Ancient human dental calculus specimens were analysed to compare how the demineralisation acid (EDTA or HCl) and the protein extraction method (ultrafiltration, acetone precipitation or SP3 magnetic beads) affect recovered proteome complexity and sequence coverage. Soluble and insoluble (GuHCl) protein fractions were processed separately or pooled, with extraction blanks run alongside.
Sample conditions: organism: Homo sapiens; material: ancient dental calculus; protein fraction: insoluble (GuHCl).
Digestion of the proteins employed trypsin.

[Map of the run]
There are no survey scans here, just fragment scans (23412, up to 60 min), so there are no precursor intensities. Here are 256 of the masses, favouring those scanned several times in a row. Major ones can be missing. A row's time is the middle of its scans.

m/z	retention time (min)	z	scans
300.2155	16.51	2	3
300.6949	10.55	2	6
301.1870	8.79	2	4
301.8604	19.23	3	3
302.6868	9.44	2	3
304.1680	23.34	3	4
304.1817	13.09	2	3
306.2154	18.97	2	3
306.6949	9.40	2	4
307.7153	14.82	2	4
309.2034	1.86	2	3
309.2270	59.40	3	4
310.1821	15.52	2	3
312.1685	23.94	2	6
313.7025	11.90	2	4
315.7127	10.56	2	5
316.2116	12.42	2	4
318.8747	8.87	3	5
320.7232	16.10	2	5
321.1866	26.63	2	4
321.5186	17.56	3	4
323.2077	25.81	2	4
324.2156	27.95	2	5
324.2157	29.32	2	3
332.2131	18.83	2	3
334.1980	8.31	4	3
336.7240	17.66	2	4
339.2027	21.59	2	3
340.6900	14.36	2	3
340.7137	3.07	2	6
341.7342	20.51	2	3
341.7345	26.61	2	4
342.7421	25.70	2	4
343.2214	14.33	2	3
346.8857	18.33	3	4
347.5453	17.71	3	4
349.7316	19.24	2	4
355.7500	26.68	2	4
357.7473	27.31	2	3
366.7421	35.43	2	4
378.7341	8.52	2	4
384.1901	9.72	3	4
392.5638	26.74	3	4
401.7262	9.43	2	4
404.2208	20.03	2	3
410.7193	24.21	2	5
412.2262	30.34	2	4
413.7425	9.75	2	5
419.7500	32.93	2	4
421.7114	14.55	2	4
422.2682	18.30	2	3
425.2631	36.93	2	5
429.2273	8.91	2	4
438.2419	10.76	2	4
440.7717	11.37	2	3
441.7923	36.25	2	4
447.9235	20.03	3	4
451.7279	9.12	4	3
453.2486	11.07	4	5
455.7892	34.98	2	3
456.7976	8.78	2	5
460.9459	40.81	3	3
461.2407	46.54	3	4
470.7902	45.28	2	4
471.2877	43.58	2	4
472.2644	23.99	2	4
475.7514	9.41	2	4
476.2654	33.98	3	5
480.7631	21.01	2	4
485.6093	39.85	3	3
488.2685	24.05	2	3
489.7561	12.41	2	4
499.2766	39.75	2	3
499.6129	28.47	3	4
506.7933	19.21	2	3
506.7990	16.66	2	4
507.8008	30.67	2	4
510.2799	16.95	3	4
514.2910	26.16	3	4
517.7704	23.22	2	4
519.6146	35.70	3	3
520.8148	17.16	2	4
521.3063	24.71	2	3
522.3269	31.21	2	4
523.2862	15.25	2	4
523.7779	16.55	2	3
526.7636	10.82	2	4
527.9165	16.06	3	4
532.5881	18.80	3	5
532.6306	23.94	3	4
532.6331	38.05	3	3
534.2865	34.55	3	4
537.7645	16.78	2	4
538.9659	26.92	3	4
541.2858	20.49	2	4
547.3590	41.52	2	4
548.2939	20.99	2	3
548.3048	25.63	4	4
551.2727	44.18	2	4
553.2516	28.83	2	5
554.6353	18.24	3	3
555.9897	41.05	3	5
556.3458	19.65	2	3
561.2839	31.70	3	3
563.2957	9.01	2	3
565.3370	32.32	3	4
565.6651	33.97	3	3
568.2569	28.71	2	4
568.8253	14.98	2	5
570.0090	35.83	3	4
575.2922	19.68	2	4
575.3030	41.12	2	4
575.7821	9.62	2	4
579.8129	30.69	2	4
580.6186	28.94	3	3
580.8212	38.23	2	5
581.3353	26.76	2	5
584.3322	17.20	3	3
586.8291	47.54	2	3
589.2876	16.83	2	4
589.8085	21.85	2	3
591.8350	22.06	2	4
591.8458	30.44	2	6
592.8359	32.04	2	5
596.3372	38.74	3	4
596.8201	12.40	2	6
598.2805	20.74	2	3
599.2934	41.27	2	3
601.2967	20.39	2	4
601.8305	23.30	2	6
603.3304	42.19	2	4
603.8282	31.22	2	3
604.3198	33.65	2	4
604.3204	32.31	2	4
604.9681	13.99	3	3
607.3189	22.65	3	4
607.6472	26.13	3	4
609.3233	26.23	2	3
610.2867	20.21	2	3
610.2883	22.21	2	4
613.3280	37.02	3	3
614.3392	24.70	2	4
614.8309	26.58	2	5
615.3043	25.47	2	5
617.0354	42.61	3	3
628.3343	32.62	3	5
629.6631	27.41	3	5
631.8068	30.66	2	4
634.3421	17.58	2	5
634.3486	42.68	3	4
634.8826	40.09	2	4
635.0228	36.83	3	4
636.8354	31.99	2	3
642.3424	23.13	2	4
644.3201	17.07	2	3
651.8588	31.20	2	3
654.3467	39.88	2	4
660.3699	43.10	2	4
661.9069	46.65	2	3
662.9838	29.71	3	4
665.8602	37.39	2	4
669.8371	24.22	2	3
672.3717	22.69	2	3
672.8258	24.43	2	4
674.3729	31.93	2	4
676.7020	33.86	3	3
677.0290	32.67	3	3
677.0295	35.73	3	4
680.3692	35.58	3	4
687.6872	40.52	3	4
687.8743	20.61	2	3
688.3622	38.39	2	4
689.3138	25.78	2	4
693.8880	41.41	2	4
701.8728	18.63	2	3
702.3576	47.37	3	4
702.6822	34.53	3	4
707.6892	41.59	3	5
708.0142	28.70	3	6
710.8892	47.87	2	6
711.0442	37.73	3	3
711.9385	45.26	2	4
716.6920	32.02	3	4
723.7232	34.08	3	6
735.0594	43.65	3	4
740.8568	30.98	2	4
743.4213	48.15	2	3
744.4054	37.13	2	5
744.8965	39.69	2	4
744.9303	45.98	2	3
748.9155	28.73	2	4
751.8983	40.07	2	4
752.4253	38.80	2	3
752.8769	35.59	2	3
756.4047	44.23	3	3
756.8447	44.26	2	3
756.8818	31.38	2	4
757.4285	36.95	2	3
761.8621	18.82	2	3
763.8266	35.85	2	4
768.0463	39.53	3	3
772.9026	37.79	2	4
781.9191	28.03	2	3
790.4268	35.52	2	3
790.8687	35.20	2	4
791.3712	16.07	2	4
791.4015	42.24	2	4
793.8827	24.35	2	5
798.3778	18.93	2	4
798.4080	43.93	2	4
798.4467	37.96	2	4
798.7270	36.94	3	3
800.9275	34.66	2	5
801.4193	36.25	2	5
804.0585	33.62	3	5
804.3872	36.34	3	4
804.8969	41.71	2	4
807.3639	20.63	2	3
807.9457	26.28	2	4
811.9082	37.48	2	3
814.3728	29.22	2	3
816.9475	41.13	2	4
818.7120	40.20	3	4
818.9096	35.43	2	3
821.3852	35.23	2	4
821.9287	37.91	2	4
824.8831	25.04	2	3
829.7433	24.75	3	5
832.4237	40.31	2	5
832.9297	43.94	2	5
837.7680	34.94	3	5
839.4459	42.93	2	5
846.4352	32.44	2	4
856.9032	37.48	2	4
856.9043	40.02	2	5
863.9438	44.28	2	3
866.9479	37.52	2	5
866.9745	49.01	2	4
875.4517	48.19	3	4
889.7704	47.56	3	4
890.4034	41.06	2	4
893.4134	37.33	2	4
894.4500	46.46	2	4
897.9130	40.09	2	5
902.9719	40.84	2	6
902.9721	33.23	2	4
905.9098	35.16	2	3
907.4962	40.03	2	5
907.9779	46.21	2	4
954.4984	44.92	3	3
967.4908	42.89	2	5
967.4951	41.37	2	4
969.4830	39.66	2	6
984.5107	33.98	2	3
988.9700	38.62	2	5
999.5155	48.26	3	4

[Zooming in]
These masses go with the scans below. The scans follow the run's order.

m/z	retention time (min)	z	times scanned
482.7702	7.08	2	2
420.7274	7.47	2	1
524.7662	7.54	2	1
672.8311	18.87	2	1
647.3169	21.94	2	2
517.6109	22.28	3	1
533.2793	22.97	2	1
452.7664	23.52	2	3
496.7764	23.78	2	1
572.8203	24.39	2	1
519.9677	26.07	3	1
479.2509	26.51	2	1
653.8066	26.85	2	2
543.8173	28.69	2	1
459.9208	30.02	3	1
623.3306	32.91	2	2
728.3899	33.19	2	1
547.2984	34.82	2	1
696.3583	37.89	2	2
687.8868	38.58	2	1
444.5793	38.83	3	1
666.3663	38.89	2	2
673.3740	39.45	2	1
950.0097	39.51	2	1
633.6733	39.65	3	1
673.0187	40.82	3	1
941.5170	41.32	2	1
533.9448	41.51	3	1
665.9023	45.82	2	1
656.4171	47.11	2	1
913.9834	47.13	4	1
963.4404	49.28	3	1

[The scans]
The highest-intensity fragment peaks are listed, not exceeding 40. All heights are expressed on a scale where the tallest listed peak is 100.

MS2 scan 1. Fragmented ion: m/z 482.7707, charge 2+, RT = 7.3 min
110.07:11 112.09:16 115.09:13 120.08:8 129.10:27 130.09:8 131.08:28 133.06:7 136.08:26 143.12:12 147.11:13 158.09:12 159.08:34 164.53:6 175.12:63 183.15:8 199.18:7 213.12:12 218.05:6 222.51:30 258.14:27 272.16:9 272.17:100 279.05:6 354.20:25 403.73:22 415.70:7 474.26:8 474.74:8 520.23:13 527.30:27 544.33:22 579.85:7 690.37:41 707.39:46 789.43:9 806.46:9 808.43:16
Ions assigned: no ion series assigned
Candidates: not identified

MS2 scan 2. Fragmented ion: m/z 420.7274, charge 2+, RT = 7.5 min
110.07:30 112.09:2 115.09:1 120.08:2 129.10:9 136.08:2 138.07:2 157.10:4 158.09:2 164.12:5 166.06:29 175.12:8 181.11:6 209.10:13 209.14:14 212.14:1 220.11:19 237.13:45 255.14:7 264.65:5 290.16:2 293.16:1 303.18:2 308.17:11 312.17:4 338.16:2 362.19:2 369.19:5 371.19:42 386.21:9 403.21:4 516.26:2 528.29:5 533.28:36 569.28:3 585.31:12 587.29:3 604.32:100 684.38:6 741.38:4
Ions assigned: 175.12 y1; 386.21 y4; 533.28 y5; 604.32 y6; 741.38 y7; 371.19 y7²⁺; 237.13 b2; 308.17 b3; 569.28 b6; 158.09 y1-NH3; 255.14 y2-NH3; 312.17 y3-NH3; 369.19 y4-NH3; 516.26 y5-NH3; 587.29 y6-NH3; 290.16 b3-H2O; 209.14 a2; 181.11 int HA-CO; 209.10 int HA; 110.07 imm H; 112.09 imm R-NH3; 120.08 imm F
Candidates:
  VHAFGGPR | 0.99

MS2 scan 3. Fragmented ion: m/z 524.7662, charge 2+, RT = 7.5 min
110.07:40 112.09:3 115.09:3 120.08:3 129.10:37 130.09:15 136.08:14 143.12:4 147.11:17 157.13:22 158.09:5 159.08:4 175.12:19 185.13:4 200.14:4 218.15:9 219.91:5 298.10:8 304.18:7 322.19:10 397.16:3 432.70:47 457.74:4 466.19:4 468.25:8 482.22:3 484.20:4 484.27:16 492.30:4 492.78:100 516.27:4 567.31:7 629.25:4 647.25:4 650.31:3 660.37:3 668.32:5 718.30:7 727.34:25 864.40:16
Ions assigned: no ion series assigned
Candidates: not identified

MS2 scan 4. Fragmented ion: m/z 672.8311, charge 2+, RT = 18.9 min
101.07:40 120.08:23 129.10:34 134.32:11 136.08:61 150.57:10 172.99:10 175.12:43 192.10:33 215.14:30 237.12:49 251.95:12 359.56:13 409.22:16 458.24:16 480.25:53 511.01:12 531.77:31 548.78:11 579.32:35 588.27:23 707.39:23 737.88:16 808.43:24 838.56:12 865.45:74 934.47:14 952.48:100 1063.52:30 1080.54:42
Ions assigned: 175.12 y1; 409.22 y3; 480.25 y4; 579.32 y5; 707.39 y6; 808.43 y7; 865.45 y8; 952.48 y9; 1080.54 y10; 934.47 y9-H2O; 1063.52 y10-NH3; 531.77 y10-H2O²⁺; 237.12 a2; 101.07 imm Q; 120.08 imm F; 136.08 imm Y
Candidates:
  YTQSGTQVASFR | 0.99

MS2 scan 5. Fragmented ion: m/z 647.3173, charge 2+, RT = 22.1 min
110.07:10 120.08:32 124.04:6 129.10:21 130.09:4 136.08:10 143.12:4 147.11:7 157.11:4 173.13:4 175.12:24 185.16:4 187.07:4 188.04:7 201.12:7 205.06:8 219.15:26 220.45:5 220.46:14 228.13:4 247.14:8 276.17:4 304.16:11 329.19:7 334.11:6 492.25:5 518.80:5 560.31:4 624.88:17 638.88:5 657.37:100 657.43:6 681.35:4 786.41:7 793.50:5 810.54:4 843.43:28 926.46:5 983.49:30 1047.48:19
Ions assigned: 175.12 y1; 276.17 y2; 560.31 y5; 657.37 y6; 329.19 y6²⁺; 786.41 y7; 843.43 y8; 1047.48 y10; 247.14 b2; 304.16 b3; 157.11 y1-H2O; 926.46 y9-CH4SO; 983.49 y10-CH4SO; 219.15 a2; 187.07 int GE; 205.06 int GM(ox); 228.13 int NI; 334.11 int M(ox)GE; 120.08 imm F
Candidates:
  VFGM(ox)GEPGNITR | 0.99

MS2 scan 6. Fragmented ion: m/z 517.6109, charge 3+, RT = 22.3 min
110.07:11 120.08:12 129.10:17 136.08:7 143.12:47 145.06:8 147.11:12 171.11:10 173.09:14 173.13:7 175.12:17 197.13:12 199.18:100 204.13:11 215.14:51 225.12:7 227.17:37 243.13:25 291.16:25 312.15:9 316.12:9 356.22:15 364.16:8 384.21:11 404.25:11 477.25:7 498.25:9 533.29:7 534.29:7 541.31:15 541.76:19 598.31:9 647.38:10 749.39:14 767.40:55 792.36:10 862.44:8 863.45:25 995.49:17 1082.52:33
Ions assigned: 147.11 y1; 204.13 y2; 291.16 y3; 404.25 y4; 541.31 y5; 767.40 y7; 384.21 y7²⁺; 995.49 y10; 498.25 y10²⁺; 1082.52 y11; 541.76 y11²⁺; 598.31 y12²⁺; 227.17 b2; 356.22 b3; 129.10 y1-H2O; 749.39 y7-H2O; 199.18 a2; 145.06 int SG; 215.14 int IE-CO; 225.12 int IE-H2O; 243.13 int IE; 316.12 int SGGN; 364.16 int PEH; 477.25 int PEHI; 110.07 imm H
Candidates:
  IIELSGGNPEHISGK | 0.99

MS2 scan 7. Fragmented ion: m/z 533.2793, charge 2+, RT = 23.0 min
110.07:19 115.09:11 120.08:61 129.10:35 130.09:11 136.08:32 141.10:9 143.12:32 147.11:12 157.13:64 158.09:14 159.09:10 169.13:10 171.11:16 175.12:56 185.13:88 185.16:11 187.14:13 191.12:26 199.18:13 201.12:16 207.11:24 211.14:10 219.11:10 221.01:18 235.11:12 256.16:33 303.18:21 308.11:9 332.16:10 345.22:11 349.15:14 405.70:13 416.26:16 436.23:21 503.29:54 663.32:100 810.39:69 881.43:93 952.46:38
Ions assigned: 175.12 y1; 345.22 y3; 416.26 y4; 503.29 y5; 663.32 y6; 332.16 y6²⁺; 810.39 y7; 405.70 y7²⁺; 881.43 y8; 952.46 y9; 185.13 b2; 256.16 b3; 158.09 y1-NH3; 157.13 a2; 143.12 int AV-CO; 171.11 int AV; 191.12 int AF-CO; 219.11 int AF; 308.11 int FC(cam); 120.08 imm F
Candidates:
  LAAFC(cam)SAAVR | 0.99

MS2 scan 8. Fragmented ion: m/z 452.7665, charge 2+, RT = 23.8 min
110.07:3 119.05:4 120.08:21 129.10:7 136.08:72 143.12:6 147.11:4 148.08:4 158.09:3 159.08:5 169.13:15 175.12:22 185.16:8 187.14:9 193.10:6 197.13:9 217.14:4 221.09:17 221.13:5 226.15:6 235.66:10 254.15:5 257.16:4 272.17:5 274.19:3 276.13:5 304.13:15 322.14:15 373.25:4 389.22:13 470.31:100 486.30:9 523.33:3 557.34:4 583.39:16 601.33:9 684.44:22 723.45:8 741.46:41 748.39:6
Ions assigned: 175.12 y1; 274.19 y2; 373.25 y3; 470.31 y4; 235.66 y4²⁺; 583.39 y5; 684.44 y6; 741.46 y7; 221.09 b2; 322.14 b3; 158.09 y1-NH3; 257.16 y2-NH3; 723.45 y7-H2O; 304.13 b3-H2O; 193.10 a2; 159.08 int GT; 169.13 int PV-CO; 197.13 int PV; 136.08 imm Y
Candidates:
  YGTLPVVR | 0.99

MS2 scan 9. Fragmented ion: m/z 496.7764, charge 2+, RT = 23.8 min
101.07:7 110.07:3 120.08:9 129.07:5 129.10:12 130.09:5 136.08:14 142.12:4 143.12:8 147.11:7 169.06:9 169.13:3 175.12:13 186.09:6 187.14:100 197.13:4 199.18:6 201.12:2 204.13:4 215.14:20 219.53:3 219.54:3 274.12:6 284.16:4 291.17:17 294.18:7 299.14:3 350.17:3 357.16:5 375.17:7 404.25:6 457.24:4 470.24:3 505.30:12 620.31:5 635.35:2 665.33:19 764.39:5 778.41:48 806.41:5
Ions assigned: 147.11 y1; 204.13 y2; 291.17 y3; 404.25 y4; 505.30 y5; 665.33 y6; 778.41 y7; 215.14 b2; 129.10 y1-H2O; 130.09 y1-NH3; 197.13 b2-H2O; 470.24 b4-H2O; 187.14 a2; 201.12 int IS; 274.12 int LC(cam); 357.16 int LC(cam)T-H2O; 375.17 int LC(cam)T
Candidates:
  TILC(cam)TISGK | 0.99

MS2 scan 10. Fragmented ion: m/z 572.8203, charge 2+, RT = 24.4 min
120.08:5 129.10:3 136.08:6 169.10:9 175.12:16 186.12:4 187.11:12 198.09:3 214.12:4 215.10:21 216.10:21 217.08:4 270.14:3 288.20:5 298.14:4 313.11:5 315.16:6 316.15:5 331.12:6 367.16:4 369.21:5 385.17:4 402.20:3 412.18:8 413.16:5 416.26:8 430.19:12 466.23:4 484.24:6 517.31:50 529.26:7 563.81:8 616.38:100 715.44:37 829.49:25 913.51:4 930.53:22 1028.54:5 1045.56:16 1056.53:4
Ions assigned: 175.12 y1; 288.20 y2; 416.26 y3; 517.31 y4; 616.38 y5; 715.44 y6; 829.49 y7; 930.53 y8; 1045.56 y9; 215.10 b2; 316.15 b3; 430.19 b4; 529.26 b5; 913.51 y8-NH3; 1028.54 y9-NH3; 298.14 b3-H2O; 412.18 b4-H2O; 413.16 b4-NH3; 187.11 a2; 402.20 a4; 563.81 precursor-H2O²⁺; 186.12 int NV-CO; 198.09 int TN-H2O; 214.12 int NV; 216.10 int TN; 217.08 int DT; 313.11 int DTN-H2O; 315.16 int TNV; 331.12 int DTN
Candidates:
  VDTNVVTQIR | 0.99

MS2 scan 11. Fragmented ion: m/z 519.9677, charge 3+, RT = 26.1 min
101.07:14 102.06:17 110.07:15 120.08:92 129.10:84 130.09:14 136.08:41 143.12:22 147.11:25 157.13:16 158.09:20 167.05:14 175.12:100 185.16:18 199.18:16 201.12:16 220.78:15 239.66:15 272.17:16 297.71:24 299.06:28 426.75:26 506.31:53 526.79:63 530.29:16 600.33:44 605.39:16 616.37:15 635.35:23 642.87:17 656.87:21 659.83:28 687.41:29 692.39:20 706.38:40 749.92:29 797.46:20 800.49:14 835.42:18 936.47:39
Ions assigned: 175.12 y1; 506.31 y4; 635.35 y5; 706.38 y6; 835.42 y7; 936.47 y8; 426.75 b7²⁺; 526.79 b9²⁺; 600.33 b10²⁺; 656.87 b11²⁺; 692.39 b12²⁺; 158.09 y1-NH3; 605.39 b5-NH3; 201.12 int VT; 102.06 imm E; 120.08 imm F
Candidates:
  RRPIVTEAEFLAR | 0.99

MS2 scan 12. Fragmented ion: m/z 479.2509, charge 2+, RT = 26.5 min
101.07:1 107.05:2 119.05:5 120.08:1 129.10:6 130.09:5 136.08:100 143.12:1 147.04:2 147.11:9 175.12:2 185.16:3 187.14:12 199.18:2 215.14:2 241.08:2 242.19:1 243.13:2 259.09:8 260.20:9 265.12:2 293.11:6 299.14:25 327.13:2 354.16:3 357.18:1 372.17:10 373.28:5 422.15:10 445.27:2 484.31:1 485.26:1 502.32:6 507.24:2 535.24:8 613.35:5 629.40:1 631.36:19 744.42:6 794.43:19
Ions assigned: 147.11 y1; 260.20 y2; 373.28 y3; 502.32 y4; 631.36 y5; 794.43 y6; 327.13 b2; 129.10 y1-H2O; 130.09 y1-NH3; 242.19 y2-H2O; 484.31 y4-H2O; 613.35 y5-H2O; 299.14 a2; 215.14 int Q(deam)L-CO; 241.08 int EQ(deam)-H2O; 243.13 int Q(deam)L; 259.09 int EQ(deam); 265.12 int YE-CO; 293.11 int YE; 354.16 int EQ(deam)L-H2O; 372.17 int EQ(deam)L; 422.15 int YEQ(deam); 485.26 int EQ(deam)LI; 535.24 int YEQ(deam)L; 136.08 imm Y
Candidates:
  YYEQ(deam)LIK | 0.90
  YYEELLK | 0.05

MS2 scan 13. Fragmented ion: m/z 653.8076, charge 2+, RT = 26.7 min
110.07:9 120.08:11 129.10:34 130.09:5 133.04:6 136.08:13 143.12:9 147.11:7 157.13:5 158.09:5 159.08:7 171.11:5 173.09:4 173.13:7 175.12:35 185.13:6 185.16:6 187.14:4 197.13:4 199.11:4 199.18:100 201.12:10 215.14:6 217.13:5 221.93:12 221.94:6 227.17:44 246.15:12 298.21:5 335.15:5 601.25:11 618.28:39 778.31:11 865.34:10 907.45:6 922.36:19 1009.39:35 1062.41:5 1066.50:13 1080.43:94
Ions assigned: 175.12 y1; 335.15 y2; 618.28 y4; 778.31 y5; 865.34 y6; 922.36 y7; 1009.39 y8; 1080.43 y9; 227.17 b2; 298.21 b3; 158.09 y1-NH3; 601.25 y4-NH3; 199.18 a2; 157.13 int IA-CO; 159.08 int AS; 185.13 int IA; 133.04 imm C(cam)
Candidates:
  LIASGSC(cam)PWC(cam)R | 0.99

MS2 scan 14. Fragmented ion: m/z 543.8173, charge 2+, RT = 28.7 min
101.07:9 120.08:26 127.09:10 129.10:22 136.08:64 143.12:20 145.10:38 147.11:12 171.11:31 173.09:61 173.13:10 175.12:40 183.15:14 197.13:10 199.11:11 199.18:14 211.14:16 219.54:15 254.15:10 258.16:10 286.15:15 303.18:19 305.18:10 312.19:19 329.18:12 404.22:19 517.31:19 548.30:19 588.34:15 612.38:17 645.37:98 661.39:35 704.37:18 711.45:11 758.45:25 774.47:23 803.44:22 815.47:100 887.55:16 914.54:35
Ions assigned: 175.12 y1; 404.22 y4; 517.31 y5; 588.34 y6; 645.37 y7; 758.45 y8; 815.47 y9; 914.54 y10; 173.09 b2; 329.18 b4; 254.15 b3-H2O; 145.10 a2; 143.12 int AV-CO; 171.11 int AV
Candidates:
  TAVGLGALAASR | 0.99

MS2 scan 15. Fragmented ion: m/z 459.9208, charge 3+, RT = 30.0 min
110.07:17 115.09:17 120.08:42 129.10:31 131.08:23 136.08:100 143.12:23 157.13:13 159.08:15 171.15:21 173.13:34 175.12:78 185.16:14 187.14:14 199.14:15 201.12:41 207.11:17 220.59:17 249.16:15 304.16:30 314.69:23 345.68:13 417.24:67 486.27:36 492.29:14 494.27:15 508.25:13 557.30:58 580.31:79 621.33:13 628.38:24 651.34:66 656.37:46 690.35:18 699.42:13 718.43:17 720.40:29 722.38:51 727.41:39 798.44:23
Ions assigned: 175.12 y1; 304.16 y2; 417.24 y3; 580.31 y4; 651.34 y5; 722.38 y6; 486.27 b4; 557.30 b5; 656.37 b6; 727.41 b7; 798.44 b8; 187.14 a2; 136.08 imm Y
Candidates:
  TIRDAVAAYLER | 0.99

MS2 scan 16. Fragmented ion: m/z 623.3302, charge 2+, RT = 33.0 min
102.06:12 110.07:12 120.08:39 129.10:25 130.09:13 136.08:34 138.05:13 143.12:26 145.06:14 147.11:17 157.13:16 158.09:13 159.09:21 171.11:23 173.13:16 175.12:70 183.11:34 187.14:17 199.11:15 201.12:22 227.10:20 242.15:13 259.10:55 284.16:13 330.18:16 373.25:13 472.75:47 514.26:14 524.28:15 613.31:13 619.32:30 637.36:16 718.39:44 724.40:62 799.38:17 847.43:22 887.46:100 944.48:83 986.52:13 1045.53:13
Ions assigned: 175.12 y1; 373.25 y3; 619.32 y5; 718.39 y6; 847.43 y7; 944.48 y8; 472.75 y8²⁺; 1045.53 y9; 201.12 b2; 158.09 y1-NH3; 514.26 y9-H2O²⁺; 183.11 b2-H2O; 284.16 b3-H2O; 173.13 a2; 171.11 int TP-CO; 199.11 int TP; 227.10 int PE; 102.06 imm E
Candidates:
  VTTPEVMDVVR | 0.99

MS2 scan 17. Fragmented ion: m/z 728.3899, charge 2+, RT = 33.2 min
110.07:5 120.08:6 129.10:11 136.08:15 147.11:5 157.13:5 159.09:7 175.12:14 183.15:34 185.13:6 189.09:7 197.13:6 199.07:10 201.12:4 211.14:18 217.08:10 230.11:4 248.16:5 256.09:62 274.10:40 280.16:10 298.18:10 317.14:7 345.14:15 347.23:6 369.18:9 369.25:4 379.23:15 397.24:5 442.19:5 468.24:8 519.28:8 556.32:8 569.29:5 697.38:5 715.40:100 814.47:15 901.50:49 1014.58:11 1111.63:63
Ions assigned: 147.11 y1; 248.16 y2; 347.23 y3; 519.28 y5; 715.40 y7; 814.47 y8; 901.50 y9; 1014.58 y10; 1111.63 y11; 556.32 y11²⁺; 217.08 b2; 274.10 b3; 345.14 b4; 442.19 b5; 129.10 y1-H2O; 697.38 y7-H2O; 199.07 b2-H2O; 256.09 b3-H2O; 189.09 a2; 317.14 a4; 183.15 int PI-CO; 197.13 int VP; 201.12 int IS; 211.14 int PI; 230.11 int TGA; 280.16 int PIS-H2O; 298.18 int PIS; 369.18 int PVGD; 397.24 int PISV; 468.24 int PVGDV; 569.29 int PVGDVT
Candidates:
  DTGAPISVPVGDVTK | 0.99

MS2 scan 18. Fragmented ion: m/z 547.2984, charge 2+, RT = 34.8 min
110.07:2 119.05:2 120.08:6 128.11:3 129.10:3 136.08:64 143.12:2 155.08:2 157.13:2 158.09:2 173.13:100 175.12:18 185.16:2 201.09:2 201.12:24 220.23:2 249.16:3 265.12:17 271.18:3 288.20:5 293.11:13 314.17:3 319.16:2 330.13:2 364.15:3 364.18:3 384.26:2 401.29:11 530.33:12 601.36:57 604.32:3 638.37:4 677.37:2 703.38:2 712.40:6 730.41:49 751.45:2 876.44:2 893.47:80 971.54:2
Ions assigned: 175.12 y1; 288.20 y2; 401.29 y3; 530.33 y4; 601.36 y5; 730.41 y6; 893.47 y7; 201.12 b2; 364.18 b3; 158.09 y1-NH3; 271.18 y2-NH3; 384.26 y3-NH3; 712.40 y6-H2O; 876.44 y7-NH3; 173.13 a2; 201.09 int EA; 265.12 int YE-CO; 293.11 int YE; 314.17 int AEL; 330.13 int EAE; 364.15 int YEA; 136.08 imm Y
Candidates:
  SLYEAELLR | 0.99

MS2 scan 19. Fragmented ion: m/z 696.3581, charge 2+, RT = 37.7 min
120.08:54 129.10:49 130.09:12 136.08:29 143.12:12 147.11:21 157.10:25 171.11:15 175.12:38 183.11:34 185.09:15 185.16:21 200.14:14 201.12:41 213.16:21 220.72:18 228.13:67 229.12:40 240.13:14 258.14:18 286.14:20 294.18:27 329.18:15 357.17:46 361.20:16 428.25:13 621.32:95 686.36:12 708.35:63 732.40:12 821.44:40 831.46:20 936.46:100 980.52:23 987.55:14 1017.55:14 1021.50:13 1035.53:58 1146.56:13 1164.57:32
Ions assigned: no ion series assigned
Candidates: none found

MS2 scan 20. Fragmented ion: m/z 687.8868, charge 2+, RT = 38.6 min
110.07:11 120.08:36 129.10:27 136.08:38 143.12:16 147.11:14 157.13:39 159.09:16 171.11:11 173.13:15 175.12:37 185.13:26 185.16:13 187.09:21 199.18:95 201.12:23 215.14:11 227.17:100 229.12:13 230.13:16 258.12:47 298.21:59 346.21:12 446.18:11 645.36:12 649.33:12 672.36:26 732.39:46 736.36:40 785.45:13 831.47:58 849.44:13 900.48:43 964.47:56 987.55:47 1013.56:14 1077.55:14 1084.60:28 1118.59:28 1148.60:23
Ions assigned: 147.11 y1; 346.21 y4; 649.33 y7; 736.36 y8; 849.44 y9; 964.47 y10; 1077.55 y11; 1148.60 y12; 227.17 b2; 298.21 b3; 129.10 y1-H2O; 201.12 y2-NH3; 672.36 y8-CH4SO; 785.45 y9-CH4SO; 900.48 y10-CH4SO; 1013.56 y11-CH4SO; 1084.60 y12-CH4SO; 199.18 a2
Candidates:
  LIALDLSGM(ox)VAGAK | 0.99

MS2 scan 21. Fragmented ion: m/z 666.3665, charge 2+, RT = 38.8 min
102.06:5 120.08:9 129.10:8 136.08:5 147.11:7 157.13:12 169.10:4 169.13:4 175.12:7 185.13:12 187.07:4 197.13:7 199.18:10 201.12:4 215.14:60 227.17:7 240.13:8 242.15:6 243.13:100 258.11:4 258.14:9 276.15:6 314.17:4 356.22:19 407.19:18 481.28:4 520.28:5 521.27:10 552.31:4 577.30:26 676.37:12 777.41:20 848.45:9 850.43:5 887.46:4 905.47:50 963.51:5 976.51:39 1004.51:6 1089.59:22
Ions assigned: 147.11 y1; 276.15 y2; 407.19 y3; 520.28 y4; 577.30 y5; 676.37 y6; 777.41 y7; 848.45 y8; 905.47 y9; 976.51 y10; 1089.59 y11; 243.13 b2; 356.22 b3; 129.10 y1-H2O; 258.14 y2-H2O; 887.46 y9-H2O; 215.14 a2; 157.13 int LA-CO; 185.13 int LA; 201.12 int TV; 242.15 int LAG; 314.17 int ELA; 102.06 imm E
Candidates:
  LELAGATVGIMEK | 0.99

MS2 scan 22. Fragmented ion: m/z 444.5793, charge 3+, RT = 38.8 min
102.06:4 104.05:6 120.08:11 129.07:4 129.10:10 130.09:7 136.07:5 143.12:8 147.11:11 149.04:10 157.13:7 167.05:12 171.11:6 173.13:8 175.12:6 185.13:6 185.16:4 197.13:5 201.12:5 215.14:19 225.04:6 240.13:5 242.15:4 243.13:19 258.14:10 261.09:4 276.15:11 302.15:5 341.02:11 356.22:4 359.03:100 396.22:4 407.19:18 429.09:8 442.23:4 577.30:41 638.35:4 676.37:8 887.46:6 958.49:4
Same neutral mass as scan 21, at another charge and at about the same time. Shared peaks include scan 21's b2, b3, y1, y2, y3, y5 and y6.
Ions assigned: 147.11 y1; 276.15 y2; 407.19 y3; 577.30 y5; 676.37 y6; 243.13 b2; 356.22 b3; 129.10 y1-H2O; 130.09 y1-NH3; 258.14 y2-H2O; 887.46 y9-H2O; 958.49 y10-H2O; 638.35 b7-H2O; 215.14 a2; 242.15 int LAG; 302.15 int GIM; 102.06 imm E; 104.05 imm M
Candidates:
  LELAGATVGIMEK | 0.99

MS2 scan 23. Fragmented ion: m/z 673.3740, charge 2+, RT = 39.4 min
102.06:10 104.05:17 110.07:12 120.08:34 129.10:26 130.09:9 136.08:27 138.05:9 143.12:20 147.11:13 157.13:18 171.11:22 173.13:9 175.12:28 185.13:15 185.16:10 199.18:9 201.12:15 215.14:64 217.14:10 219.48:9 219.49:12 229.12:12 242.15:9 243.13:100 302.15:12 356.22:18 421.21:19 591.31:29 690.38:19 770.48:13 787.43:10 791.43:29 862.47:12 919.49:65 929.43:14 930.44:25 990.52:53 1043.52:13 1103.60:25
Against scan 21, the neutral mass is about 14.02 Da heavier. The peaks in common include that scan's b2, b3 and y1. Moved by the same mass: scan 21's y3 to 421.21, y5 to 591.31, y6 to 690.38, y7 to 791.43, y8 to 862.47.
Ions assigned: 147.11 y1; 421.21 y3; 591.31 y5; 690.38 y6; 791.43 y7; 862.47 y8; 919.49 y9; 990.52 y10; 1103.60 y11; 243.13 b2; 356.22 b3; 129.10 y1-H2O; 130.09 y1-NH3; 215.14 a2; 143.12 int GI-CO; 157.13 int LA-CO; 171.11 int GI; 173.13 int TV-CO; 185.13 int LA; 201.12 int TV; 242.15 int LAG; 302.15 int GIM; 102.06 imm E; 104.05 imm M
Candidates:
  LELAGATVGIME(me)K | 0.90

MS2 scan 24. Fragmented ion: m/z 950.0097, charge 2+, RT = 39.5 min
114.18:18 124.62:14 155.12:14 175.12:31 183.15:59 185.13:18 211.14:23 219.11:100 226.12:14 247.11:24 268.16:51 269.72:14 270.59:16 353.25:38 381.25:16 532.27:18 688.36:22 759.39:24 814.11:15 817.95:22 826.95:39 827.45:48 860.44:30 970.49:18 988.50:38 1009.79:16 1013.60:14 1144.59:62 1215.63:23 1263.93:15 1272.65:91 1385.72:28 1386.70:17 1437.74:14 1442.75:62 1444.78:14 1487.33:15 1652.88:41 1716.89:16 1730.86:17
Ions assigned: 175.12 y1; 532.27 y4; 688.36 y6; 759.39 y7; 860.44 y8; 988.50 y9; 1144.59 y11; 1215.63 y12; 1272.65 y13; 1385.72 y14; 1442.75 y15; 1652.88 y17; 826.95 y17²⁺; 247.11 b2; 970.49 y9-H2O; 817.95 y17-H2O²⁺; 219.11 a2; 183.15 int PI-CO; 211.14 int PI; 268.16 int PIG; 381.25 int PIGL; 827.45 y17²⁺ M+1
Candidates:
  M(ox)VPIGLGAGVQTAGVEIN(deam)R | 0.85

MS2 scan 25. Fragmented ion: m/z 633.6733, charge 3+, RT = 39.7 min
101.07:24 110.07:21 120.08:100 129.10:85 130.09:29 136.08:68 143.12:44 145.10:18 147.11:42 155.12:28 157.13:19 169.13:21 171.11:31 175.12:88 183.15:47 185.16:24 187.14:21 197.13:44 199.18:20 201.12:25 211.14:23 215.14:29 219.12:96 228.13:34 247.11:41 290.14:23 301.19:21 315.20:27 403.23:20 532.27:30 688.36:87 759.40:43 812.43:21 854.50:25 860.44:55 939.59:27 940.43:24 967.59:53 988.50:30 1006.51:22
Same neutral mass as scan 24, at another charge and at about the same time. Shared peaks include that scan's b2, y1, y4, y6, y7, y8 and y9.
Ions assigned: 175.12 y1; 290.14 y2; 403.23 y3; 532.27 y4; 688.36 y6; 759.40 y7; 860.44 y8; 988.50 y9; 247.11 b2; 812.43 b9; 219.12 a2; 228.13 int GLG; 101.07 imm Q
Candidates:
  M(ox)VPIGLGAGVQTAGVEIN(deam)R | 0.95

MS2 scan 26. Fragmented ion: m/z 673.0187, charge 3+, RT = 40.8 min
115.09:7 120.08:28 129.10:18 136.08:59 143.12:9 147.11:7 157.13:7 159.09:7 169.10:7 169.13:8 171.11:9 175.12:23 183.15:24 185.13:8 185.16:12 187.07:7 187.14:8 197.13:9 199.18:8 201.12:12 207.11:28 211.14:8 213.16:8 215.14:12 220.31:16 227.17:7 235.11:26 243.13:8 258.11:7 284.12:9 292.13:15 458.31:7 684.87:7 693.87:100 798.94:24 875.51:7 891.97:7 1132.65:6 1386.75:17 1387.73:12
Ions assigned: 175.12 y1; 458.31 y4
Candidates:
  GALAAGGAPMAMASREDVLAR selected as M+2 | 0.60

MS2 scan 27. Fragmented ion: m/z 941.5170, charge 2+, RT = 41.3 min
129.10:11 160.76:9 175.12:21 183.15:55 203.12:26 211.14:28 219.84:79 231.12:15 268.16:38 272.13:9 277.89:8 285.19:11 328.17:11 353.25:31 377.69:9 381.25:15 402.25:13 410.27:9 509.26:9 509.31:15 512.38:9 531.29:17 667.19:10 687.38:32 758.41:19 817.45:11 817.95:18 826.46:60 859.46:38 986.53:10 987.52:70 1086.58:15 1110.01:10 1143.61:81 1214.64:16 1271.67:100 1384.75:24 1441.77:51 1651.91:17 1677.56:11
Ions assigned: 175.12 y1; 402.25 y3; 531.29 y4; 687.38 y6; 758.41 y7; 859.46 y8; 987.52 y9; 1086.58 y10; 1143.61 y11; 1214.64 y12; 1271.67 y13; 1384.75 y14; 1441.77 y15; 1651.91 y17; 826.46 y17²⁺; 231.12 b2; 328.17 b3; 272.13 y2-NH3; 817.45 y17-H2O²⁺; 203.12 a2; 183.15 int PI-CO; 211.14 int PI; 268.16 int PIG; 381.25 int PIGL; 509.31 int PIGLGA; 817.95 y17-H2O²⁺ M+1
Candidates:
  MVPIGLGAGVQTAGVEINR | 0.99

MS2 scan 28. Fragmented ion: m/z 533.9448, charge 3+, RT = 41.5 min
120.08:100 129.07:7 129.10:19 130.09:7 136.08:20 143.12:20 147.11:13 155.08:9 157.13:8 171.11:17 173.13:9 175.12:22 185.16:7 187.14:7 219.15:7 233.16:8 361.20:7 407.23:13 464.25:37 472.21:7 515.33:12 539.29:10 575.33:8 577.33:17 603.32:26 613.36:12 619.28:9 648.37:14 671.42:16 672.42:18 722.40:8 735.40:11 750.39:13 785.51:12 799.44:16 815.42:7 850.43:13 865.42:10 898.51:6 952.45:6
Ions assigned: 147.11 y1; 407.23 y3; 464.25 y4; 577.33 y5; 648.37 y6; 735.40 y7; 850.43 y8; 361.20 b3; 603.32 b5; 750.39 b6; 865.42 b7; 952.45 b8; 129.10 y1-H2O; 130.09 y1-NH3; 575.33 a5; 722.40 a6; 143.12 int IG-CO; 155.08 int GP; 171.11 int IG; 120.08 imm F; 136.08 imm Y
Candidates:
  GFRIQ(deam)FN(deam)SAIGPYK | 0.95

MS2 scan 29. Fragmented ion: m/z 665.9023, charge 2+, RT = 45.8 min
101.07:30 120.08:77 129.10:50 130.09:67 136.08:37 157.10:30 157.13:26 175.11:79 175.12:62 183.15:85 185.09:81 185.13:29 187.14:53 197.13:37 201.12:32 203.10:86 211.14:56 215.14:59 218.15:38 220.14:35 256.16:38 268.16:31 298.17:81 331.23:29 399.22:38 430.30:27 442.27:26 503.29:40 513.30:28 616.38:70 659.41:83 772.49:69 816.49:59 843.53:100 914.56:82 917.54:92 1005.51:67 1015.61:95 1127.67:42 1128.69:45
Ions assigned: 218.15 y2; 331.23 y3; 430.30 y4; 659.41 y6; 772.49 y7; 843.53 y8; 914.56 y9; 1015.61 y10; 1128.69 y11; 203.10 b2; 129.10 y1-H2O; 130.09 y1-NH3; 201.12 y2-NH3; 185.09 b2-H2O; 298.17 b3-H2O; 399.22 b4-H2O; 175.11 a2; 157.13 int AI-CO; 185.13 int AI; 187.14 int TL-CO; 197.13 int TL-H2O; 215.14 int TL; 256.16 int AAI; 442.27 int ITQV; 101.07 imm Q
Candidates:
  TTLTAAITQVLAK | 0.99

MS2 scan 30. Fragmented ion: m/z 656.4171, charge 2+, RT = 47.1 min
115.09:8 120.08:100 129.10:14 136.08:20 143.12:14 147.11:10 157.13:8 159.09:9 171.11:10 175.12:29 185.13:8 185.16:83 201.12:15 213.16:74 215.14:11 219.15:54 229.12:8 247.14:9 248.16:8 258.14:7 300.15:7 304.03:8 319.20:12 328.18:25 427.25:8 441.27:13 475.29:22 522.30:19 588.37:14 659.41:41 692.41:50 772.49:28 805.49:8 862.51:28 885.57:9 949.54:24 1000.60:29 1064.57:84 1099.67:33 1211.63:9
Ions assigned: 147.11 y1; 248.16 y2; 319.20 y3; 475.29 y5; 588.37 y6; 659.41 y7; 772.49 y8; 885.57 y9; 1000.60 y10; 1099.67 y11; 213.16 b2; 427.25 b4; 129.10 y1-H2O; 185.16 a2; 328.18 int LVD; 441.27 int LVDL
Candidates:
  VLVDLIALGVATK | 0.99

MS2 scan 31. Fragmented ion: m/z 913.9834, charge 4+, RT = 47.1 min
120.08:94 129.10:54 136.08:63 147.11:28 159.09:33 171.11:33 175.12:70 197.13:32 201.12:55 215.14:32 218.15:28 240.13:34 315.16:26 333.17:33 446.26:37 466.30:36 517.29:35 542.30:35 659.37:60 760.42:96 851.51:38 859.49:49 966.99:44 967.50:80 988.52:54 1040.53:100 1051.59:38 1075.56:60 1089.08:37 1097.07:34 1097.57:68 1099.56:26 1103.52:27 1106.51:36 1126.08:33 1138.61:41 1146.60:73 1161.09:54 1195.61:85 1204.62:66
Ions assigned: 147.11 y1; 218.15 y2; 333.17 y3; 446.26 y4; 517.29 y5; 659.37 y7; 760.42 y8; 859.49 y9; 988.52 y10; 1075.56 y11; 1146.60 y12; 542.30 b5; 851.51 b8; 1051.59 b10; 966.99 b18²⁺; 1040.53 b19²⁺; 1097.07 b20²⁺; 1161.09 b22²⁺; 1204.62 b23²⁺; 129.10 y1-H2O; 201.12 y2-NH3; 315.16 y3-H2O; 1195.61 b23-H2O²⁺; 171.11 int VA; 197.13 int VP; 120.08 imm F; 136.08 imm Y; 967.50 b18²⁺ M+1; 1097.57 b20²⁺ M+1
Candidates:
  RATNVPLVAEQYEPAHGVFIGASVASEVTAAALDAK | 0.99

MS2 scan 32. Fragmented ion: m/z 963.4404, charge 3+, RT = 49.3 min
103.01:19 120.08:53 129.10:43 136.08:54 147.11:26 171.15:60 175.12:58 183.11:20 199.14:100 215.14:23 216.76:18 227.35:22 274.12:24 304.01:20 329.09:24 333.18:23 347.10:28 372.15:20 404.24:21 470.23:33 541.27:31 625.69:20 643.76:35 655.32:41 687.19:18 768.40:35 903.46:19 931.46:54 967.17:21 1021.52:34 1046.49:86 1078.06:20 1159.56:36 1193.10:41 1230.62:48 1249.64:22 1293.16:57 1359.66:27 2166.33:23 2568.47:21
Ions assigned: 147.11 y1; 333.18 y3; 470.23 y4; 541.27 y5; 655.32 y6; 768.40 y7; 931.46 y8; 1046.49 y9; 1159.56 y10; 199.14 b2; 129.10 y1-H2O; 171.15 a2; 215.14 int TL; 120.08 imm F; 136.08 imm Y
Candidates:
  VVVC(cam)MGSFC(cam)DTLEEVIDYLNAHGEK selected as M+3 | 0.90

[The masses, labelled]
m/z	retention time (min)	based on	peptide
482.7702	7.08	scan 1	no label
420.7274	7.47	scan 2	VHAFGGPR
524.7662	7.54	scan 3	no label
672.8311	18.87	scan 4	YTQSGTQVASFR
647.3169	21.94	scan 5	VFGM(ox)GEPGNITR
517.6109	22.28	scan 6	IIELSGGNPEHISGK
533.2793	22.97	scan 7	LAAFC(cam)SAAVR
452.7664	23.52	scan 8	YGTLPVVR
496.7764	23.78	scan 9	TILC(cam)TISGK
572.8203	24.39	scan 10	VDTNVVTQIR
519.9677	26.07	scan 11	RRPIVTEAEFLAR
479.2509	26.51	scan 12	YYEQ(deam)LIK
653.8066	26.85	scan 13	LIASGSC(cam)PWC(cam)R
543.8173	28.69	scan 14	TAVGLGALAASR
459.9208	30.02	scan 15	TIRDAVAAYLER
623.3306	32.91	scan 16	VTTPEVMDVVR
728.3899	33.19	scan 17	DTGAPISVPVGDVTK
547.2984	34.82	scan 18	SLYEAELLR
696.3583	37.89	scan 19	no label
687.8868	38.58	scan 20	LIALDLSGM(ox)VAGAK
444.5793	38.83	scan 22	LELAGATVGIMEK
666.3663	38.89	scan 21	LELAGATVGIMEK
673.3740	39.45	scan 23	LELAGATVGIME(me)K
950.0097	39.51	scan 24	M(ox)VPIGLGAGVQTAGVEIN(deam)R
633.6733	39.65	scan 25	M(ox)VPIGLGAGVQTAGVEIN(deam)R
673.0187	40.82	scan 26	GALAAGGAPMAMASREDVLAR selected as M+2 (uncertain)
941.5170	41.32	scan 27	MVPIGLGAGVQTAGVEINR
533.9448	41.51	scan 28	GFRIQ(deam)FN(deam)SAIGPYK
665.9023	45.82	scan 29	TTLTAAITQVLAK
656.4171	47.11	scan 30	VLVDLIALGVATK
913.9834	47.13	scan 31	RATNVPLVAEQYEPAHGVFIGASVASEVTAAALDAK
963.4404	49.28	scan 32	VVVC(cam)MGSFC(cam)DTLEEVIDYLNAHGEK selected as M+3